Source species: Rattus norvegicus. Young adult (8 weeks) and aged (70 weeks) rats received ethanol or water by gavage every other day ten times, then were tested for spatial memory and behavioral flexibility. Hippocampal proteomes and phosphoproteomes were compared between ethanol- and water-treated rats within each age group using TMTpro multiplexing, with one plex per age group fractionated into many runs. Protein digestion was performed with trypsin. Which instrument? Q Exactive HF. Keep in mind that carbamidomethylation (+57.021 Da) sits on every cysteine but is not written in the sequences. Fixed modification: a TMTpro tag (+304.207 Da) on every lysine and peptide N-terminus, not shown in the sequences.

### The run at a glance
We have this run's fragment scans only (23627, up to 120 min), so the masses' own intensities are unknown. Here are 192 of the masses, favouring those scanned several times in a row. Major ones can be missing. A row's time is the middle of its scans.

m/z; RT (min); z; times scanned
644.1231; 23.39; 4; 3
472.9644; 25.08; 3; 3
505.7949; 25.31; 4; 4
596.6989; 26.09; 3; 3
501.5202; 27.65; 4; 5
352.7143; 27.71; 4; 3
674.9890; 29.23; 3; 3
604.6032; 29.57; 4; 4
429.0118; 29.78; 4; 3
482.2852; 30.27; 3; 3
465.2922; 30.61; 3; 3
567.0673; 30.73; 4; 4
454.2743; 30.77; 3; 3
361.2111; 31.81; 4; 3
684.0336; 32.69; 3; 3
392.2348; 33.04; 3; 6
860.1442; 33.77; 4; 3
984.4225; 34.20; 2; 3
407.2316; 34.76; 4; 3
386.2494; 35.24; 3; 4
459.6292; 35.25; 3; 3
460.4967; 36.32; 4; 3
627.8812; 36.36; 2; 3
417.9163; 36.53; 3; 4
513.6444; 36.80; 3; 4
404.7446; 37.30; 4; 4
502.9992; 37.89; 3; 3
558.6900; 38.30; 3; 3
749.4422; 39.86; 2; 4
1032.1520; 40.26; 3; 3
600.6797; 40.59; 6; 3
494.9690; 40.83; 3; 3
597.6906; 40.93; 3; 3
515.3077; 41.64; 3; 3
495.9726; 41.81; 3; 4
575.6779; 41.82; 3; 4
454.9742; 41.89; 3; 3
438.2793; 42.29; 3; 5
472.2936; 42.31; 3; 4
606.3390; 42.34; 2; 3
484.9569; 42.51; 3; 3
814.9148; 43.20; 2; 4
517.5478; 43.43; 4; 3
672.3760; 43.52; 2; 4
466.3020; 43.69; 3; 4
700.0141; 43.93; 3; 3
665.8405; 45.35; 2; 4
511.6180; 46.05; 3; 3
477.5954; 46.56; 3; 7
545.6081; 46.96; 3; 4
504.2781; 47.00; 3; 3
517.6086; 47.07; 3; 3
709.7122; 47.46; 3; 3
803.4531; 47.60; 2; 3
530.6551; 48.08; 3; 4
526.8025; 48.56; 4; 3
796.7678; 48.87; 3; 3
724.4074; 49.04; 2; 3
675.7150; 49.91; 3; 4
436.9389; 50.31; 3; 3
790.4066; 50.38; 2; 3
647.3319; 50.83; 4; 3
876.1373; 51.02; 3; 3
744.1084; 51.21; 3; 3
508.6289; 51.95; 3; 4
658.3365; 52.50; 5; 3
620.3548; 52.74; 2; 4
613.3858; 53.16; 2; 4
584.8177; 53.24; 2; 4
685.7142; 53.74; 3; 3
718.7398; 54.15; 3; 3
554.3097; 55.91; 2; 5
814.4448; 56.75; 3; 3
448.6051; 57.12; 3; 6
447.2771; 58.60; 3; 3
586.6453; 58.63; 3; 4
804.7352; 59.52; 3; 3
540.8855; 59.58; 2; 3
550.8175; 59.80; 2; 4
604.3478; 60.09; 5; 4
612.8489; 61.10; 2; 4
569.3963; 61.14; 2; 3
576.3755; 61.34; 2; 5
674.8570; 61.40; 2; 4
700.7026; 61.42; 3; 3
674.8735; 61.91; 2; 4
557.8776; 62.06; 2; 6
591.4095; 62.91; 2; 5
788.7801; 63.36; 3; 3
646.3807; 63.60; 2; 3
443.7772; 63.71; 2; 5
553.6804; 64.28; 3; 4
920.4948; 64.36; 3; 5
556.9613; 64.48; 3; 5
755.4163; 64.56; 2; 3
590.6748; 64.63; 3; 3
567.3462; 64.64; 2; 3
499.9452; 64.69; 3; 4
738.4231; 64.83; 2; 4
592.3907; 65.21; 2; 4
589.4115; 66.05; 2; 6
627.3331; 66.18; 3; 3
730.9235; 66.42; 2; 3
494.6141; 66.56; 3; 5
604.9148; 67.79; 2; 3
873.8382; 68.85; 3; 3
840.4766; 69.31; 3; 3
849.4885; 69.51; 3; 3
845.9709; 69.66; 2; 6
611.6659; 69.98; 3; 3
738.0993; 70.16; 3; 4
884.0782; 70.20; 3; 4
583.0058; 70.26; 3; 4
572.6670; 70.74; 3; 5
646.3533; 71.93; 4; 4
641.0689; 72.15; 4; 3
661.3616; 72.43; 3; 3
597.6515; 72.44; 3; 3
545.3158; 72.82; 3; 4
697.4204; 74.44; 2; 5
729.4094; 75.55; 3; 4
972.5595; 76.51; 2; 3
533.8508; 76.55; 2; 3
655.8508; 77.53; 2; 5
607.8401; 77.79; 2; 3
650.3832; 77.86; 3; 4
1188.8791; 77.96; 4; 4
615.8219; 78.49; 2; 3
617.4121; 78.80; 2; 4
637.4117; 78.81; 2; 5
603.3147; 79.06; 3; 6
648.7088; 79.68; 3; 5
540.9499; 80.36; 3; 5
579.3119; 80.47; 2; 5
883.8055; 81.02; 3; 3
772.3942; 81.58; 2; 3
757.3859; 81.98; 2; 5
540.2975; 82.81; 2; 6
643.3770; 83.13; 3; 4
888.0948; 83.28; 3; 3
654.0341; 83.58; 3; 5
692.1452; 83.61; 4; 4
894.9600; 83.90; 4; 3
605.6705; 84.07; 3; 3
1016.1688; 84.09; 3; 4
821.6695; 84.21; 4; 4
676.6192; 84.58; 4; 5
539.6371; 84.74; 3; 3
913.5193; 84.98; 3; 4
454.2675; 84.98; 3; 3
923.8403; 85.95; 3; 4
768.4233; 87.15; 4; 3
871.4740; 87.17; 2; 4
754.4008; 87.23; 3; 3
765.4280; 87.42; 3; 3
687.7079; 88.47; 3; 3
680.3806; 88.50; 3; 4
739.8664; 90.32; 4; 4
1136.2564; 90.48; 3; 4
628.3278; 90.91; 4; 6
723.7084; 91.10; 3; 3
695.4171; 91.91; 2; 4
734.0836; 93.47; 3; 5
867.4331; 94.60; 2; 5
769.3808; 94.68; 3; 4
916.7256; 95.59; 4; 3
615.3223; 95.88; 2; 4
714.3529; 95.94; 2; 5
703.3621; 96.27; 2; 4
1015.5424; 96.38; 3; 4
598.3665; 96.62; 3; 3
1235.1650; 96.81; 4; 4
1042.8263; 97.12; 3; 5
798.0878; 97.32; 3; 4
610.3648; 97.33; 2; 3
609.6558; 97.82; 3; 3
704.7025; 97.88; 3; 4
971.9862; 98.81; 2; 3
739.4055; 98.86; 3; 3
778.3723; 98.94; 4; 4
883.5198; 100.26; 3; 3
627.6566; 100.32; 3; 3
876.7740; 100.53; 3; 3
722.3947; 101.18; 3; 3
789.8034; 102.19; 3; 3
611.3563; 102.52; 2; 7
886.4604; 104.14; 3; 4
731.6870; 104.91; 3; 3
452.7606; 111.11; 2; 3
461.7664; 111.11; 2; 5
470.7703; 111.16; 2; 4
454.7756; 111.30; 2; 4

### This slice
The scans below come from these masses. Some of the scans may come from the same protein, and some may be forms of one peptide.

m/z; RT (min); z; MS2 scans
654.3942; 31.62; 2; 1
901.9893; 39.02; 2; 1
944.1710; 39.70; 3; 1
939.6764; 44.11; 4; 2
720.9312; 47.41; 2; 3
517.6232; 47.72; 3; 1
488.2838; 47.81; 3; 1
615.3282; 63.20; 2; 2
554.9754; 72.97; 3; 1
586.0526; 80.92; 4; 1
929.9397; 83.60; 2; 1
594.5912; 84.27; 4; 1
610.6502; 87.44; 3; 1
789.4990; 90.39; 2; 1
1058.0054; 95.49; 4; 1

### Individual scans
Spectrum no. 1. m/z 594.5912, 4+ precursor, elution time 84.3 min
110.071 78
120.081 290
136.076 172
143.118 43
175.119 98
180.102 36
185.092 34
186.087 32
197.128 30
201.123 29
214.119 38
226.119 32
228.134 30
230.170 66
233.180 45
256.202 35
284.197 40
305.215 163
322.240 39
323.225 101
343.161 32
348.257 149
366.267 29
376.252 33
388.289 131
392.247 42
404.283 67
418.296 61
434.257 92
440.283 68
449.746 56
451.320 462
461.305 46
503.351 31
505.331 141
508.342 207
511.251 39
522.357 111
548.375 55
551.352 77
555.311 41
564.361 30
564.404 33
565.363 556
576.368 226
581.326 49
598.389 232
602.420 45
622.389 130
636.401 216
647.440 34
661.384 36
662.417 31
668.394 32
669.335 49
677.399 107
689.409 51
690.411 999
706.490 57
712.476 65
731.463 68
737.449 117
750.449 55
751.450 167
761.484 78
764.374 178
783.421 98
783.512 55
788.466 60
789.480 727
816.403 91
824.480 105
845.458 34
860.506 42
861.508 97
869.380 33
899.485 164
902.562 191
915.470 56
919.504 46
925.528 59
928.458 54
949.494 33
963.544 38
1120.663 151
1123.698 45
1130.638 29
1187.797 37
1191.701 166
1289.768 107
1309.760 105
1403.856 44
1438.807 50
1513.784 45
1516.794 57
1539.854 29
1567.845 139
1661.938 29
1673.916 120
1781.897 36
Likeliest peptide: SLANVILGGYGTTSTAGGK
Confidence: 99%
Could also be: none
Fragment annotation:
b(4) 690.411
b(5) 789.480
y(3) 565.363
y(1) 451.320
b(3) 576.368
y(4) 636.401
y(2) 508.342
b(6) 902.562
immonium Y 136.076
tag ion 305.215
b(2) 505.331
y(5) 737.449
y(6) 824.480
a(5) 761.484
y(7) 925.528
a(3) 548.375
b(1) 392.247
internal ILG 284.197
internal NV 214.119
internal AN 186.087
a(4) 662.417
internal LGG 228.134

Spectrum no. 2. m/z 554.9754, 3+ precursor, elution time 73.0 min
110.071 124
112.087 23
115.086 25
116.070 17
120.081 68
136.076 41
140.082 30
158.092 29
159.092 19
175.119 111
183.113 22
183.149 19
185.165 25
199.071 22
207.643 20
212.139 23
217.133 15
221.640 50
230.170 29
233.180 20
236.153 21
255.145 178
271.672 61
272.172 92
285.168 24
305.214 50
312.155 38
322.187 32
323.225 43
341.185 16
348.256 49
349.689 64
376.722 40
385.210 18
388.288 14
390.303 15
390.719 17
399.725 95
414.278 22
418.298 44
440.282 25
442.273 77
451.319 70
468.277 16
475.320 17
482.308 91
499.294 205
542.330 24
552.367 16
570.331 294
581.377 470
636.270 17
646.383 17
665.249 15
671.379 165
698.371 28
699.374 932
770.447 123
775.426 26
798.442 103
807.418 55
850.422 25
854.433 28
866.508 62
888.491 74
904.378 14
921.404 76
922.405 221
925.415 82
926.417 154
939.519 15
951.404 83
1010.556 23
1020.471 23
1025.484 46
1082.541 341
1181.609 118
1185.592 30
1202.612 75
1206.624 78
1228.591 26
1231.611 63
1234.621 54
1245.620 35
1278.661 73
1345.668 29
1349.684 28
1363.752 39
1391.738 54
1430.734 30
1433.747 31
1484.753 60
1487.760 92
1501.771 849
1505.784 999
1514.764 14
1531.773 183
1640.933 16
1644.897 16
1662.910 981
Likeliest peptide: IGGNEGIDVPIPR, carrying a sodium ion in place of a proton (+21.982 Da) at an undetermined site
Confidence: 90%
Could also be: none
Fragment annotation:
p 1662.910
y(5) 581.377
b(8) 1082.541
y(2)-17 255.145
b(9) 1181.609
y(1) 175.119
y(2) 272.172
y(4) 482.308
y(8) 888.491
b(10) 1278.661
b(11) 1391.738
tag ion 305.214
b(1) 418.298
a(11) 1363.752
y(12) 1245.620
y(1)-17 158.092
b(5) 775.426
y(12)-17 1228.591
immonium R-17 112.087
b(4) 646.383
b(2) 475.320
a(1) 390.303

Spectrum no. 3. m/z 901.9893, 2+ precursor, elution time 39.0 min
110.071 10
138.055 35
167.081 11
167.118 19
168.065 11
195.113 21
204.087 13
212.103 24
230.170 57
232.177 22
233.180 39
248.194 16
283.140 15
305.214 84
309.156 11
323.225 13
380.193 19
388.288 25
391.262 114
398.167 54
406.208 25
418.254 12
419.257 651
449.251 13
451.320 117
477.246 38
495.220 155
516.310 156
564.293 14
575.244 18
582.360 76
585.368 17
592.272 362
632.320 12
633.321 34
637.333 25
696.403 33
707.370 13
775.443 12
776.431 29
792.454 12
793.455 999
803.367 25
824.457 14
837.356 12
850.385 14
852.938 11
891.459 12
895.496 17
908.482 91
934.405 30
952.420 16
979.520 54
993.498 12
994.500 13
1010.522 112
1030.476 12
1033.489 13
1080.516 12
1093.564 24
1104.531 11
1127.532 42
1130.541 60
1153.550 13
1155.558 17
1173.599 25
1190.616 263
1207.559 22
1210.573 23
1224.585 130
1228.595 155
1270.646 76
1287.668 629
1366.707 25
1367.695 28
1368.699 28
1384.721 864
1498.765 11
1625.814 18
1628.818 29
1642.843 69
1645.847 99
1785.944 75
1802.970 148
Likeliest peptide: NPPPNADPNMK
Confidence: 99%
Could also be: none
Fragment annotation:
y(4) 793.455
y(10) 1384.721
b(1) 419.257
y(9) 1287.668
internal PPPNAD 592.272
y(8) 1190.616
b(2) 516.310
internal PPNAD 495.220
p 1802.970
y(1) 451.320
a(1) 391.262
b(7) 1010.522
y(5) 908.482
tag ion 305.214
y(9)-17 1270.646
y(2) 582.360
internal PNAD 398.167
y(6) 979.520
internal PPPNA 477.246
y(3) 696.403
y(4)-17 776.431
y(10)-17 M+1 1368.699
y(10)-17 1367.695
y(8)-17 1173.599
y(10)-18 1366.707
internal PPPN 406.208
internal PN 212.103
y(7) 1093.564
internal PP 195.113
internal PP-28 167.118
internal PPNA 380.193
a(3) 585.368
b(6) 895.496
internal PNA 283.140
b(5) 824.457
b(7)-17 M+1 994.500
y(5)-17 891.459
b(7)-17 993.498
y(4)-18 775.443
internal PPN 309.156

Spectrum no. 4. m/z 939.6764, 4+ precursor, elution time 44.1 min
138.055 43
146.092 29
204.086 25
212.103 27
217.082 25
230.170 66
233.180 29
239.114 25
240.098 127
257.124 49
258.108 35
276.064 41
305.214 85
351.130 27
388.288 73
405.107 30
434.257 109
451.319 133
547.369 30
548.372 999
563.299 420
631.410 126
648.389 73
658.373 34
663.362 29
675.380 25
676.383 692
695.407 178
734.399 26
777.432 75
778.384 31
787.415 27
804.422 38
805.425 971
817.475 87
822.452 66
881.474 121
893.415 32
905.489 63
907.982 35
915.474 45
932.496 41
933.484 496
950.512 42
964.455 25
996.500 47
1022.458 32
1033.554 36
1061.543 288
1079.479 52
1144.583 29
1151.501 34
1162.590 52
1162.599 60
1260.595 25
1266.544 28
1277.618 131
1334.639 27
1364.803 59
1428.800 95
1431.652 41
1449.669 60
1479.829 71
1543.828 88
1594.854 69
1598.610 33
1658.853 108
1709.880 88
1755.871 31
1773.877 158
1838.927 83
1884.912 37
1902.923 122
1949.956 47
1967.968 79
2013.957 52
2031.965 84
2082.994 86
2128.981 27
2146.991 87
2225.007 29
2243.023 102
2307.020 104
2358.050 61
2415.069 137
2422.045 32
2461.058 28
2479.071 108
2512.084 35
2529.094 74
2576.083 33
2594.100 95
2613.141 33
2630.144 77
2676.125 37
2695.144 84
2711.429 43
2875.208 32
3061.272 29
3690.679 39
Likeliest peptide: EELEQQTDGDCDEEDDDKDGEM(ox)PK
Confidence: 99%
Could also be: none
Fragment annotation:
y(2) 548.372
b(4) 805.425
b(3) 676.383
b(5) 933.484
b(2) 563.299
b(6) 1061.543
y(3) 695.407
y(10) 1773.877
y(16)-64 2415.069
y(1) 451.319
b(8) 1277.618
internal EQ-18 240.098
y(3)-64 631.410
y(11) 1902.923
y(5) 881.474
b(1) 434.257
y(16) 2479.071
y(9) 1658.853
y(14) 2307.020
y(14)-64 2243.023
y(7) 1428.800
y(17) 2594.100
y(10)-64 1709.880
y(8) 1543.828
y(5)-64 817.475
y(13) 2146.991
y(13)-64 2082.994
tag ion 305.214
y(12) 2031.965
y(18) 2695.144
y(11)-64 1838.927
y(12)-64 1967.968
a(4) 777.432
a(3) 648.389
y(8)-64 1479.829
y(9)-64 1594.854
a(5) 905.489
y(15)-64 2358.050
b(10) 1449.669
y(7)-64 1364.803
b(7) 1162.590
y(12)-18 2013.957
internal QQ 257.124
y(6) 996.500
b(5)-18 915.474
y(6)-64 932.496
internal DC 276.064
b(10)-18 1431.652
y(11)-18 1884.912
a(6) 1033.554
internal EQ 258.108
b(3)-18 658.373
y(17)-18 2576.083
b(19) 2875.208
y(15) 2422.045
internal DDDK 778.384
y(10)-18 1755.871
internal CDE 405.107
b(21) 3061.272
b(7)-18 1144.583
internal DDK 663.362
y(16)-18 2461.058
b(4)-18 787.415
y(13)-18 2128.981
b(9) 1334.639
internal KDGE 734.399
b(8)-17 1260.595
internal TD 217.082

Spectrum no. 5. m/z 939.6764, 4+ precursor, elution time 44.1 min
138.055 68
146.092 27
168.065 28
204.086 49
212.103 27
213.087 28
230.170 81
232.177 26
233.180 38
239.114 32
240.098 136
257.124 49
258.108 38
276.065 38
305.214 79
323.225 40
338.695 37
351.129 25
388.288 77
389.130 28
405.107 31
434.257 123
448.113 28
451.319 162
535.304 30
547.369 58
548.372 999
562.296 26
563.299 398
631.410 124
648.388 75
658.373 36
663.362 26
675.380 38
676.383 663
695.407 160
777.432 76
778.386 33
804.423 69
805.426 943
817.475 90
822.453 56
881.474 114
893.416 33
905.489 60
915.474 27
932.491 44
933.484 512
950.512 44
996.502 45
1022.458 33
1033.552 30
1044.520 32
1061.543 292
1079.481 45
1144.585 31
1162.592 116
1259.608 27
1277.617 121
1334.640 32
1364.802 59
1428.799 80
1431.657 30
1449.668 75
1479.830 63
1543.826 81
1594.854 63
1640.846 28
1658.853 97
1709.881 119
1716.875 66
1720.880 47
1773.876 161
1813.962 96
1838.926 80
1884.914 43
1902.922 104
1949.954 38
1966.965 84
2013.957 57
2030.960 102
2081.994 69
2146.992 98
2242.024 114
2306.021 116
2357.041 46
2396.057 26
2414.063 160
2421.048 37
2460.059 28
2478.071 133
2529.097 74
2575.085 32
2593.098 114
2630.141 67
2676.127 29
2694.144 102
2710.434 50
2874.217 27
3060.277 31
Same precursor as scan 4 and at about the same time. The peaks in common include scan 4's y(5), y(6), y(7), y(8), y(9), y(10), y(11) and y(13).
Likeliest peptide: EELEQQTDGDCDEEDDDKDGEM(ox)PK
Confidence: 99%
Could also be: none
Fragment annotation:
y(2) 548.372
b(4) 805.426
b(3) 676.383
b(5) 933.484
b(2) 563.299
b(6) 1061.543
y(1) 451.319
y(10) 1773.876
y(3) 695.407
internal EQ-18 240.098
y(3)-64 631.410
b(1) 434.257
b(8) 1277.617
y(10)-64 1709.881
b(7) 1162.592
y(5) 881.474
y(11) 1902.922
y(13) 2146.992
y(9) 1658.853
y(5)-64 817.475
y(8) 1543.826
y(7) 1428.799
y(11)-64 1838.926
tag ion 305.214
a(4) 777.432
b(10) 1449.668
a(3) 648.388
y(9)-64 1594.854
y(8)-64 1479.830
a(5) 905.489
y(7)-64 1364.802
y(12)-18 2013.957
internal QQ 257.124
y(6) 996.502
y(11)-18 1884.914
internal EQ 258.108
internal DC 276.065
b(3)-18 658.373
internal DDDK 778.386
b(9) 1334.640
b(6)-17 1044.520
b(7)-18 1144.585
internal CDE 405.107
a(6) 1033.552
b(10)-18 1431.657
a(2) 535.304
y(9)-18 1640.846
internal TDGD 389.130
internal DGDC 448.113
b(5)-18 915.474
b(8)-18 1259.608
internal DDK 663.362

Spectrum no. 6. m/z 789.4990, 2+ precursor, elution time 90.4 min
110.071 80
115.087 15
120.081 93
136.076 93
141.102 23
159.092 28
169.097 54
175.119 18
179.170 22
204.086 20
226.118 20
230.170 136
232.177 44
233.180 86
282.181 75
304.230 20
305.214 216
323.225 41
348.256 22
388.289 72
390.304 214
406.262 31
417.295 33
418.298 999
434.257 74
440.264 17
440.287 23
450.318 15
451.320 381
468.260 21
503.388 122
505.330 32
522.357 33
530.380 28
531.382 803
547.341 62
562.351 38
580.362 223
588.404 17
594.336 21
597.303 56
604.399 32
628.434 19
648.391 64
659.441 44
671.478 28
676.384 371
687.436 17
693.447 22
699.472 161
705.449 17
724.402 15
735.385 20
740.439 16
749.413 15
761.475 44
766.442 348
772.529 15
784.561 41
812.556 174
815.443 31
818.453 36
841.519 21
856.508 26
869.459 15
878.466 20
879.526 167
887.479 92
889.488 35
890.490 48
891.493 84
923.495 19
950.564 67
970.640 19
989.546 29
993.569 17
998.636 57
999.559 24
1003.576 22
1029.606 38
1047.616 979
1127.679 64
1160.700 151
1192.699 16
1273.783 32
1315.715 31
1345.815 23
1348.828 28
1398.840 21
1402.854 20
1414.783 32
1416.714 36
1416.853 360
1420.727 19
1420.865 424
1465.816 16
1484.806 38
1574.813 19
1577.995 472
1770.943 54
Likeliest peptide: LIPALWEK
Confidence: 99%
Could also be: none
Fragment annotation:
b(1) 418.298
y(6) 1047.616
b(2) 531.382
p 1577.995
y(1) 451.320
y(3) 766.442
y(2) 580.362
tag ion 305.214
a(1) 390.304
b(5) 812.556
y(4) 879.526
b(4) 699.472
y(7) 1160.700
a(2) 503.388
internal IPA 282.181
y(5) 950.564
b(7) 1127.679
b(6) 998.636
internal PALWE 597.303
internal PA 169.097
a(5) 784.561
y(6)-18 1029.606
y(2)-18 562.351
a(4) 671.478
immonium W 159.092
internal PA-28 141.102
internal PALW 468.260
b(3) 628.434
a(6) 970.640
y(4)^2 440.264
y(3)-17 749.413

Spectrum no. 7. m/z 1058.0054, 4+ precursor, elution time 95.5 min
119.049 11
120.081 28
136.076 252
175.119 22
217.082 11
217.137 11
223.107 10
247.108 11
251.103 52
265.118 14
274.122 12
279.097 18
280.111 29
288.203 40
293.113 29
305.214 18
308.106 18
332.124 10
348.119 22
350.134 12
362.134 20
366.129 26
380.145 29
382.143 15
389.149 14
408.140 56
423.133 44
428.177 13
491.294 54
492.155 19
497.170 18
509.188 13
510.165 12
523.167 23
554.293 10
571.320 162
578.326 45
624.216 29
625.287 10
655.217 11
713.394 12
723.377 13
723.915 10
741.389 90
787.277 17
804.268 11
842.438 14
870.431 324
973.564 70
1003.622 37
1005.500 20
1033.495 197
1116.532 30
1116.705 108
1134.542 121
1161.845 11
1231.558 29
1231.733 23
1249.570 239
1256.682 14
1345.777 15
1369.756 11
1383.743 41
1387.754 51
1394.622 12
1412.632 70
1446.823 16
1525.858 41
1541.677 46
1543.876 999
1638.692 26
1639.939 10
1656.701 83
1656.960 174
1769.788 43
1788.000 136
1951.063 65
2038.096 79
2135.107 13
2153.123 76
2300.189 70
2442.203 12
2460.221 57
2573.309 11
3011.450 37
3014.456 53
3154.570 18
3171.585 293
Likeliest peptide: WSYEYTDYEDLCFDSYMIPTNDLKPGELR
Confidence: 99%
Could also be: none
Fragment annotation:
y(11) 1543.876
b(4) 870.431
immonium Y 136.076
b(7) 1249.570
b(5) 1033.495
y(12) 1656.960
y(5) 571.320
y(13) 1788.000
b(6) 1134.542
y(7) 1116.705
b(3) 741.389
b(10) 1656.701
y(15) 2038.096
y(16) 2153.123
b(8) 1412.632
internal PTNDLK 973.564
y(17) 2300.189
y(14) 1951.063
y(18) 2460.221
internal DYE 408.140
b(1) 491.294
internal SY 251.103
b(9) 1541.677
b(2) 578.326
internal CFD 423.133
b(11) 1769.788
y(11)-18 1525.858
y(2) 288.203
y(6) 1003.622
b(6)-18 1116.532
b(7)-18 1231.558
internal CF-28 280.111
internal SYE 380.145
internal YE 293.113
immonium F 120.081
b(10)-18 1638.692
internal DSY 366.129
internal DYED 523.167
y(8) 1231.733
y(1) 175.119
internal DSY-18 348.119
a(5) 1005.500
internal SYE-18 362.134
internal CF 308.106
internal DY 279.097
tag ion 305.214
internal DSYM 497.170
y(10) 1446.823
y(9) 1345.777
internal SYM 382.143
internal DLC 389.149
a(4) 842.438
internal YT 265.118
internal PTND 428.177
b(3)-18 723.377
internal EYTD 509.188
y(16)-18 2135.107
a(3) 713.394
internal CFDS 510.165
y(18)-18 2442.203
internal LC 274.122
internal FDS 350.134
b(8)-18 1394.622
y(19) 2573.309
internal YT-18 247.108
internal TD 217.082
internal SY-28 223.107
y(10)^2 723.915
internal FDS-18 332.124
y(5)-17 554.293
y(12)-17 1639.939

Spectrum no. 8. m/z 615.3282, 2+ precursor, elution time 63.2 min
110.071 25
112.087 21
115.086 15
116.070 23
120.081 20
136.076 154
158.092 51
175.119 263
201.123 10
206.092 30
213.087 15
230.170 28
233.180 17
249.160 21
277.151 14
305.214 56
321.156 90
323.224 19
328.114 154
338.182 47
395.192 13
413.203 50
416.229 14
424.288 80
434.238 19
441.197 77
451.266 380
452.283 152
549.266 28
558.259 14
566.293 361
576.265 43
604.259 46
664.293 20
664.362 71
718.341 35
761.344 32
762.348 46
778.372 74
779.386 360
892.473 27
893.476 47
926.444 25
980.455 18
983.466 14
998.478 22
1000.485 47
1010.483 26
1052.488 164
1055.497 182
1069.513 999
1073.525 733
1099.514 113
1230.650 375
Likeliest peptide: FPDDLYR
Confidence: 99%
Could also be: none
Fragment annotation:
y(3) 451.266
y(4) 566.293
b(4) 779.386
y(1) 175.119
internal PDD 328.114
immonium Y 136.076
b(1) 452.283
y(2)-17 321.156
a(1) 424.288
internal PDDL 441.197
y(6) 778.372
b(3) 664.362
tag ion 305.214
y(1)-17 158.092
y(2) 338.182
internal PDDLY 604.259
y(6)-17 761.344
y(4)-17 549.266
b(5) 892.473
immonium R-17 112.087
immonium F 120.081
y(5)-17 664.293
y(3)-17 434.238

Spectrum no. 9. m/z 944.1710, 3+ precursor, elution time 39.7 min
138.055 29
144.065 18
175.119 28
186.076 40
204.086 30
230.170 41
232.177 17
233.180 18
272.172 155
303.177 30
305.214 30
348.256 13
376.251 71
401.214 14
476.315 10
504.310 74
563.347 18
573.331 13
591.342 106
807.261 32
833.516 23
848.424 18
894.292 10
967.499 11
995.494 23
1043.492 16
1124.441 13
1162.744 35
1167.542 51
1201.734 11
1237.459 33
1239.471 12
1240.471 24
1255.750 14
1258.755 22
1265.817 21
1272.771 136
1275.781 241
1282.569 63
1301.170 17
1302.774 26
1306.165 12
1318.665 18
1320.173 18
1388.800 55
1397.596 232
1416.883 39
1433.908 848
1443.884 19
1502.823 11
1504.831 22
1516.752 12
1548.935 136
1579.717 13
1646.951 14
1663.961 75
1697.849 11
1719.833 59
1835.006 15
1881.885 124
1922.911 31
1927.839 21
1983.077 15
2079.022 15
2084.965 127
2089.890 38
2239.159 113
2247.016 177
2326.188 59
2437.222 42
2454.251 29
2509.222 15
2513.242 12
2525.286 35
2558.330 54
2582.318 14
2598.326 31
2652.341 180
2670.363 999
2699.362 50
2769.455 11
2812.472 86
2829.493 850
Likeliest peptide: AQSPCFGDDDPAKKEPR
Confidence: 99%
Could also be: none
Fragment annotation:
y(7) 1433.908
b(10) 1397.596
y(2) 272.172
y(8) 1548.935
b(3) 591.342
y(9) 1663.961
b(2) 504.310
b(1) 376.251
b(9) 1282.569
b(8) 1167.542
y(16)-18 2437.222
y(7)-17 1416.883
internal PAKKE 1162.744
tag ion 305.214
y(1) 175.119
y(4) 833.516
b(6) 995.494
y(5) 1265.817
b(16)-17^2 1320.173
a(3) 563.347
b(5) 848.424
y(12) 1983.077
y(3) 401.214
b(3)-18 573.331
a(1) 348.256
a(6) 967.499
a(2) 476.315

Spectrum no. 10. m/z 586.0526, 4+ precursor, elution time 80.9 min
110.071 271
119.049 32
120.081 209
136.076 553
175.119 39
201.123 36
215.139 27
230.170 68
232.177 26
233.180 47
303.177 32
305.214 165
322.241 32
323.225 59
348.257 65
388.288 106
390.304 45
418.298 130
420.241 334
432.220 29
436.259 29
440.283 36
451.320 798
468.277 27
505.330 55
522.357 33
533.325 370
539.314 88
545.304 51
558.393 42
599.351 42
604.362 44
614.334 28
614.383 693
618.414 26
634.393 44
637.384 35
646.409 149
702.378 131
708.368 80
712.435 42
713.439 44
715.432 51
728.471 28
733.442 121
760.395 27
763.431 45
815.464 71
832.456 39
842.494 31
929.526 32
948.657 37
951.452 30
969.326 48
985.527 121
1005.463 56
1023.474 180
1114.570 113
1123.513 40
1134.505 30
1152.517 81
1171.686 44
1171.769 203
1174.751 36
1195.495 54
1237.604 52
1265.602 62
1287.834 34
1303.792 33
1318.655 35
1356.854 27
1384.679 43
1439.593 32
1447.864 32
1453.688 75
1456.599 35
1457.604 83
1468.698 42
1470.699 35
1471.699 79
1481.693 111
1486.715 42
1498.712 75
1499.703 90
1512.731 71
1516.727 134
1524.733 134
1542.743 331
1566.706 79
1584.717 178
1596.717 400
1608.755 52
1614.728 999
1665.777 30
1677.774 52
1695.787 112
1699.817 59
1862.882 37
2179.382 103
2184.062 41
Likeliest peptide: DLISHDELFSDIYK + a calcium ion in place of two protons (+37.947 Da) (site open)
Confidence: 90%
Could also be: none
Fragment annotation:
b(11) 1614.728
y(1) 451.320
y(2) 614.383
immonium Y 136.076
b(11)-18 1596.717
b(2) 533.325
b(1) 420.241
immonium H 110.071
immonium F 120.081
tag ion 305.214
b(3) 646.409
b(6) 985.527
b(4) 733.442
y(11) 1695.787
b(10)-18 1481.693
b(10) 1499.703
b(7) 1152.517
y(9) 1471.699
y(9)-18 1453.688
b(8) 1265.602
a(2) 505.330
y(11)-18 1677.774
y(10) 1608.755
a(8) 1237.604
b(4)-18 715.432
internal IS 201.123
y(5) 929.526
y(4) 842.494
b(7)-18 1134.505
a(3) 618.414

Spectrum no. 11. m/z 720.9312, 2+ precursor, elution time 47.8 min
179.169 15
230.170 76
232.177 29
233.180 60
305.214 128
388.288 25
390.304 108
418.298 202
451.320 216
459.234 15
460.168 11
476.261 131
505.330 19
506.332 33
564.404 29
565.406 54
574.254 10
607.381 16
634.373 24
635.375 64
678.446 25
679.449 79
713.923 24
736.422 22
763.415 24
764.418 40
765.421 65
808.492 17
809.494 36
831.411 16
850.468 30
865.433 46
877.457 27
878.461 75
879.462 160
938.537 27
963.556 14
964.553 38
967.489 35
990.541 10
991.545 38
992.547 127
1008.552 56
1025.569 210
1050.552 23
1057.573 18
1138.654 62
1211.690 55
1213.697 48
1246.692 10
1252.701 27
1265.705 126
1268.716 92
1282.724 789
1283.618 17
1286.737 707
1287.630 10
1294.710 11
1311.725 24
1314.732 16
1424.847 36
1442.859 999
Likeliest peptide: ISEENIK
Confidence: 90%
Could also be: none
Fragment annotation:
y(1) 451.320
b(1) 418.298
tag ion 305.214
a(1) 390.304
y(2) 564.404
b(5) 877.457
y(3) 678.446
b(3) 634.373
b(4) 763.415
b(2) 505.330
b(6) 990.541

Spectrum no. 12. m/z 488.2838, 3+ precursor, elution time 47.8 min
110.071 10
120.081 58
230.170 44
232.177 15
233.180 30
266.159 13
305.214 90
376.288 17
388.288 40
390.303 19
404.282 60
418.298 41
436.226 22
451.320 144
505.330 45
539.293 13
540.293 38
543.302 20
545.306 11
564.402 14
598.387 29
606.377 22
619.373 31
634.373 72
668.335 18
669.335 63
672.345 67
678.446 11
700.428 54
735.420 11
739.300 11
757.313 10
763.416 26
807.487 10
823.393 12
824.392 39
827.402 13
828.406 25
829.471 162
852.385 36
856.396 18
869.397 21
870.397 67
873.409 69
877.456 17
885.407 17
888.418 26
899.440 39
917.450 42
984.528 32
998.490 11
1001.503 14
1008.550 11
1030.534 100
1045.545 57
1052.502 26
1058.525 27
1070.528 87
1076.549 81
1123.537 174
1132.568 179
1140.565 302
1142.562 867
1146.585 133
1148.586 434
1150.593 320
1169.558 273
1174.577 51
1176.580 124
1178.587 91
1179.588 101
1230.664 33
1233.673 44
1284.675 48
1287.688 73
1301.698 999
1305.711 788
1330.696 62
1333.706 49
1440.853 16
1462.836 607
Likeliest peptide: ISEENIK with a sodium ion in place of a proton (+21.982 Da); the site is not settled
Confidence: 40%
Could also be: none
Fragment annotation:
p 1462.836
y(4) 829.471
y(1) 451.320
tag ion 305.214
b(3) 634.373
y(6) 1045.545
b(2) 505.330
b(1) 418.298
b(5) 899.440
a(3) 606.377
a(1) 390.303
y(2) 564.402
y(3) 678.446

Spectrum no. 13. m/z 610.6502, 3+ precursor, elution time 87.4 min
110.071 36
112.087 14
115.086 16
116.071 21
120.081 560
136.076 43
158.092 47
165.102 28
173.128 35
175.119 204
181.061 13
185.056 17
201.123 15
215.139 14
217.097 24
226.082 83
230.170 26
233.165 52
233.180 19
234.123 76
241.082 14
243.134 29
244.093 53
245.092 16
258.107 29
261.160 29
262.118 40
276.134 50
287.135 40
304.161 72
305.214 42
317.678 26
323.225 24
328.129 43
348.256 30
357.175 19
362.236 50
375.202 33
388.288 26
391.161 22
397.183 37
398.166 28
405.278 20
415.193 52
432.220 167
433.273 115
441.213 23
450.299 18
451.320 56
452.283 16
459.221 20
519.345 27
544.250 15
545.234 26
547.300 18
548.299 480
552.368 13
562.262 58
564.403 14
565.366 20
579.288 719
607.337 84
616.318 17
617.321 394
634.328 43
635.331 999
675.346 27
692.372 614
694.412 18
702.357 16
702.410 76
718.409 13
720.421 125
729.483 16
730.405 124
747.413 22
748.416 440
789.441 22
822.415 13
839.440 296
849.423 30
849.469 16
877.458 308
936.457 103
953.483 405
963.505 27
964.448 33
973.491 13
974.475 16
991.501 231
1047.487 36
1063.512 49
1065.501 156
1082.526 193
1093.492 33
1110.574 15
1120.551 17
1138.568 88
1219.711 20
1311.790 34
Likeliest peptide: GADSLENFLFQER
Confidence: 99%
Could also be: none
Fragment annotation:
b(4) 635.331
y(4) 579.288
y(5) 692.372
immonium F 120.081
b(3) 548.299
b(5) 748.416
y(7) 953.483
b(4)-18 617.321
b(6) 877.458
y(6) 839.440
b(7) 991.501
y(1) 175.119
y(8) 1082.526
y(3) 432.220
y(8)-17 1065.501
a(5) 720.421
b(5)-18 730.405
b(2) 433.273
y(7)-17 936.457
b(8) 1138.568
a(4) 607.337
internal EN-18 226.082
internal NF-28 234.123
y(2) 304.161
y(4)-17 562.262
internal EN 244.093
y(3)-17 415.193
internal FL-28 233.165
b(1) 362.236
internal FQ 276.134
y(1)-17 158.092
tag ion 305.214
y(2)-17 287.135
internal NF 262.118
internal SL-28 173.128
internal NFL 375.202
internal FL 261.160
internal LE 243.134
internal QE 258.107
a(7) 963.505
y(5)-17 675.346
internal ENF 391.161
a(2) 405.278
internal LEN 357.175
b(8)-18 1120.551
b(7)-17 974.475
a(6) 849.469
a(8) 1110.574
internal SL 201.123
immonium R-17 112.087
internal LE-28 215.139
b(7)-18 973.491
y(6)-17 822.415

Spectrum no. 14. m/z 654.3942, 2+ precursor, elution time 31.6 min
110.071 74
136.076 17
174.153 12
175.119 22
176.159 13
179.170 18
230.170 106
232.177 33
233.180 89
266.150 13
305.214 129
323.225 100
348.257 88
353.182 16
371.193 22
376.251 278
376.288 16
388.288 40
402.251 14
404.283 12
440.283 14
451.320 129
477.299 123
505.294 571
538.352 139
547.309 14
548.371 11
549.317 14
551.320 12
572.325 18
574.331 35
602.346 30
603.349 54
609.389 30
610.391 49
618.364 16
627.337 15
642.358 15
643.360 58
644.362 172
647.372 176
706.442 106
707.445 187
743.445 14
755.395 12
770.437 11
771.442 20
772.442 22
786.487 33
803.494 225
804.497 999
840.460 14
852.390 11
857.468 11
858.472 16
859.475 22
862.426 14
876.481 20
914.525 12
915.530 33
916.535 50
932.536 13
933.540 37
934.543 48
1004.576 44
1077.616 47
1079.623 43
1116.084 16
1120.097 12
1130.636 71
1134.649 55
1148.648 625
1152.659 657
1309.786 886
Likeliest peptide: AEPPASK
Confidence: 99%
Could also be: none
Fragment annotation:
b(2) 505.294
b(1) 376.251
y(5) 803.494
y(2) 538.352
y(1) 451.320
tag ion 305.214
a(2) 477.299
y(4) 706.442
a(1) 348.257
y(3) 609.389
b(3) 602.346
internal PPAS 353.182
y(5)^2 402.251
y(6) 932.536
internal PPA 266.150
y(6)-18 914.525
b(6) 857.468
b(5) 770.437

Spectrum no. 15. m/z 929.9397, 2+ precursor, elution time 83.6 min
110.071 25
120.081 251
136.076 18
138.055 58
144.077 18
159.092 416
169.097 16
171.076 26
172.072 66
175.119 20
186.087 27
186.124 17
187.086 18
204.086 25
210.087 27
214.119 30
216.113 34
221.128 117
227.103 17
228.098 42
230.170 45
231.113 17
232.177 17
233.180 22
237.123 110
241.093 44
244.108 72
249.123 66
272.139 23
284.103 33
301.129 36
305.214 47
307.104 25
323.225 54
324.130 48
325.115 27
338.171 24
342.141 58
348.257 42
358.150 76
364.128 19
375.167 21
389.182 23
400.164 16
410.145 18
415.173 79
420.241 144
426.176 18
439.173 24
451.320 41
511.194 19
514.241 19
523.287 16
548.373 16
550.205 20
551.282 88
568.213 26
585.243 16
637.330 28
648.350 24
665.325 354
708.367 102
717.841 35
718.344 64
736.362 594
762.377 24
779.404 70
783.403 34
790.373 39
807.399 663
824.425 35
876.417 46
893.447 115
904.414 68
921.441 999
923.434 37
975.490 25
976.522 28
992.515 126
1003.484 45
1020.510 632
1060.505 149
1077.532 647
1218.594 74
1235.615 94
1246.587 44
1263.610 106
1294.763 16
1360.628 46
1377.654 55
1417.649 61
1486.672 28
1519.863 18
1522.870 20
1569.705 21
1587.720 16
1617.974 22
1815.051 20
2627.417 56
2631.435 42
Likeliest peptide: DMNAANVGWNGSTFA
Confidence: 99%
Could also be: none
Fragment annotation:
b(6) 921.441
b(5) 807.399
b(8) 1077.532
b(7) 1020.510
b(4) 736.362
immonium W 159.092
b(3) 665.325
immonium F 120.081
b(8)-17 1060.505
b(1) 420.241
a(7) 992.515
internal TF-28 221.128
a(6) 893.447
y(2) 237.123
b(9) 1263.610
a(4) 708.367
a(9) 1235.615
b(2) 551.282
internal GWNG 415.173
internal GWN 358.150
internal GW 244.108
a(5) 779.404
b(6)-17 904.414
internal TF 249.123
internal NG 172.072
b(11)-17 1417.649
b(10) 1377.654
tag ion 305.214
b(10)-17 1360.628
b(7)-17 1003.484
b(9)-17 1246.587
b(5)-17 790.373
internal WN 301.129
internal GW-28 216.113
internal NV 214.119
a(3) 637.330
internal NA 186.087
y(3) 338.171
internal NG-28 144.077
internal NV-28 186.124
internal TF-18 231.113
a(2) 523.287

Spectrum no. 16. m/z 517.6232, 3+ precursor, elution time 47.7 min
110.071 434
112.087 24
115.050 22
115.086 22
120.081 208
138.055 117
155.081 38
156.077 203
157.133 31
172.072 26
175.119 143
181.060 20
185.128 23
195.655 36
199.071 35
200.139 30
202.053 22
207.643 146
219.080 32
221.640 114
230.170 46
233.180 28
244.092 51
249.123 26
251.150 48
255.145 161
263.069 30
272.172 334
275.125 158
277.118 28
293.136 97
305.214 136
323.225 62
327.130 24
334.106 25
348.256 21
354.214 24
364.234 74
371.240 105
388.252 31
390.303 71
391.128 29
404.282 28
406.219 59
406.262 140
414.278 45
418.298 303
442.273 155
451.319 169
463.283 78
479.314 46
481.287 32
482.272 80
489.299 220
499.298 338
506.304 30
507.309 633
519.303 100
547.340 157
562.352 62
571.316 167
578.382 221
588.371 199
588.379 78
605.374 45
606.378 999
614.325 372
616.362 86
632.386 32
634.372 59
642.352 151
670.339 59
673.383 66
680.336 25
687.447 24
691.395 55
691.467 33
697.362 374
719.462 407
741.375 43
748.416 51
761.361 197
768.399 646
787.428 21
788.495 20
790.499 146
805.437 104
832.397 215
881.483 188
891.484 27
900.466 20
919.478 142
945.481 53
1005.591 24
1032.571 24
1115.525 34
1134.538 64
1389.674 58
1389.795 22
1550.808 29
Likeliest peptide: TTVLAM(ox)DQVPR
Confidence: 99%
Could also be: none
Fragment annotation:
b(3) 606.378
y(7)-64 768.399
b(2) 507.309
b(4) 719.462
y(6)-64 697.362
y(5) 614.325
y(4) 499.298
y(2) 272.172
a(3) 578.382
b(2)-18 489.299
y(7) 832.397
b(3)-18 588.371
y(6) 761.361
y(8)-64 881.483
y(2)-17 255.145
b(5) 790.499
y(1) 175.119
b(1) 406.262
tag ion 305.214
y(3) 371.240
y(4)-17 482.272
y(8) 945.481
internal DQ 244.092
a(2) 479.314
a(4) 691.467
y(4)-18 481.287
internal AM(ox) 219.080
internal LA-28 157.133
internal M(ox)D 263.069
internal M(ox)DQ 391.128
internal AM(ox)D 334.106
immonium R-17 112.087
y(3)-17 354.214
internal LA 185.128

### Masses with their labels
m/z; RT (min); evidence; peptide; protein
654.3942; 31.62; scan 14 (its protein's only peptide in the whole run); AEPPASK; Reep2 (rests on one peptide)
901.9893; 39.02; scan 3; NPPPNADPNMK; Fubp1
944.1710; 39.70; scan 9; AQSPCFGDDDPAKKEPR; Scrn1
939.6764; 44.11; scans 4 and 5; EELEQQTDGDCDEEDDDKDGEM(ox)PK; Sec62
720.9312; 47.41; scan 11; ISEENIK; Ap2m1
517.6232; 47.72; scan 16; TTVLAM(ox)DQVPR; Nnt
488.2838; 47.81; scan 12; ISEENIK + a sodium ion in place of a proton (+21.982 Da) (site open) (only a guess); Ap2m1, if the peptide is right
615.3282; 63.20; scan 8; FPDDLYR; Nnt
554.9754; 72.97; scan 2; IGGNEGIDVPIPR with a sodium ion in place of a proton (+21.982 Da) (unlocalised); Fubp1
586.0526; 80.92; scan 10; DLISHDELFSDIYK + a calcium ion in place of two protons (+37.947 Da) (site open); Tpt1
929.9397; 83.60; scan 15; DMNAANVGWNGSTFA; Mif
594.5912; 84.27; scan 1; SLANVILGGYGTTSTAGGK; Nnt
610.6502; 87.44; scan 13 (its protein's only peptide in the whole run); GADSLENFLFQER; Ddx3y (rests on one peptide)
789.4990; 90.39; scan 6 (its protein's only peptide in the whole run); LIPALWEK; Pgpep1 (rests on one peptide)
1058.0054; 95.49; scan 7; WSYEYTDYEDLCFDSYMIPTNDLKPGELR; Mt-co2

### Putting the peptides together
- Scans 1, 8 and 16: 3 peptides of proton-translocating NAD(P)(+) transhydrogenase (Nnt, A0A8I6A0P0). These scans cover residues 156-162, 227-237 and 938-956 of its 1141 residues.
- Scans 2 and 3: 2 peptides of Far upstream element-binding protein 1 (Fubp1, Q32PX7). These scans cover residues 267-279 and 410-420 of its 639 residues.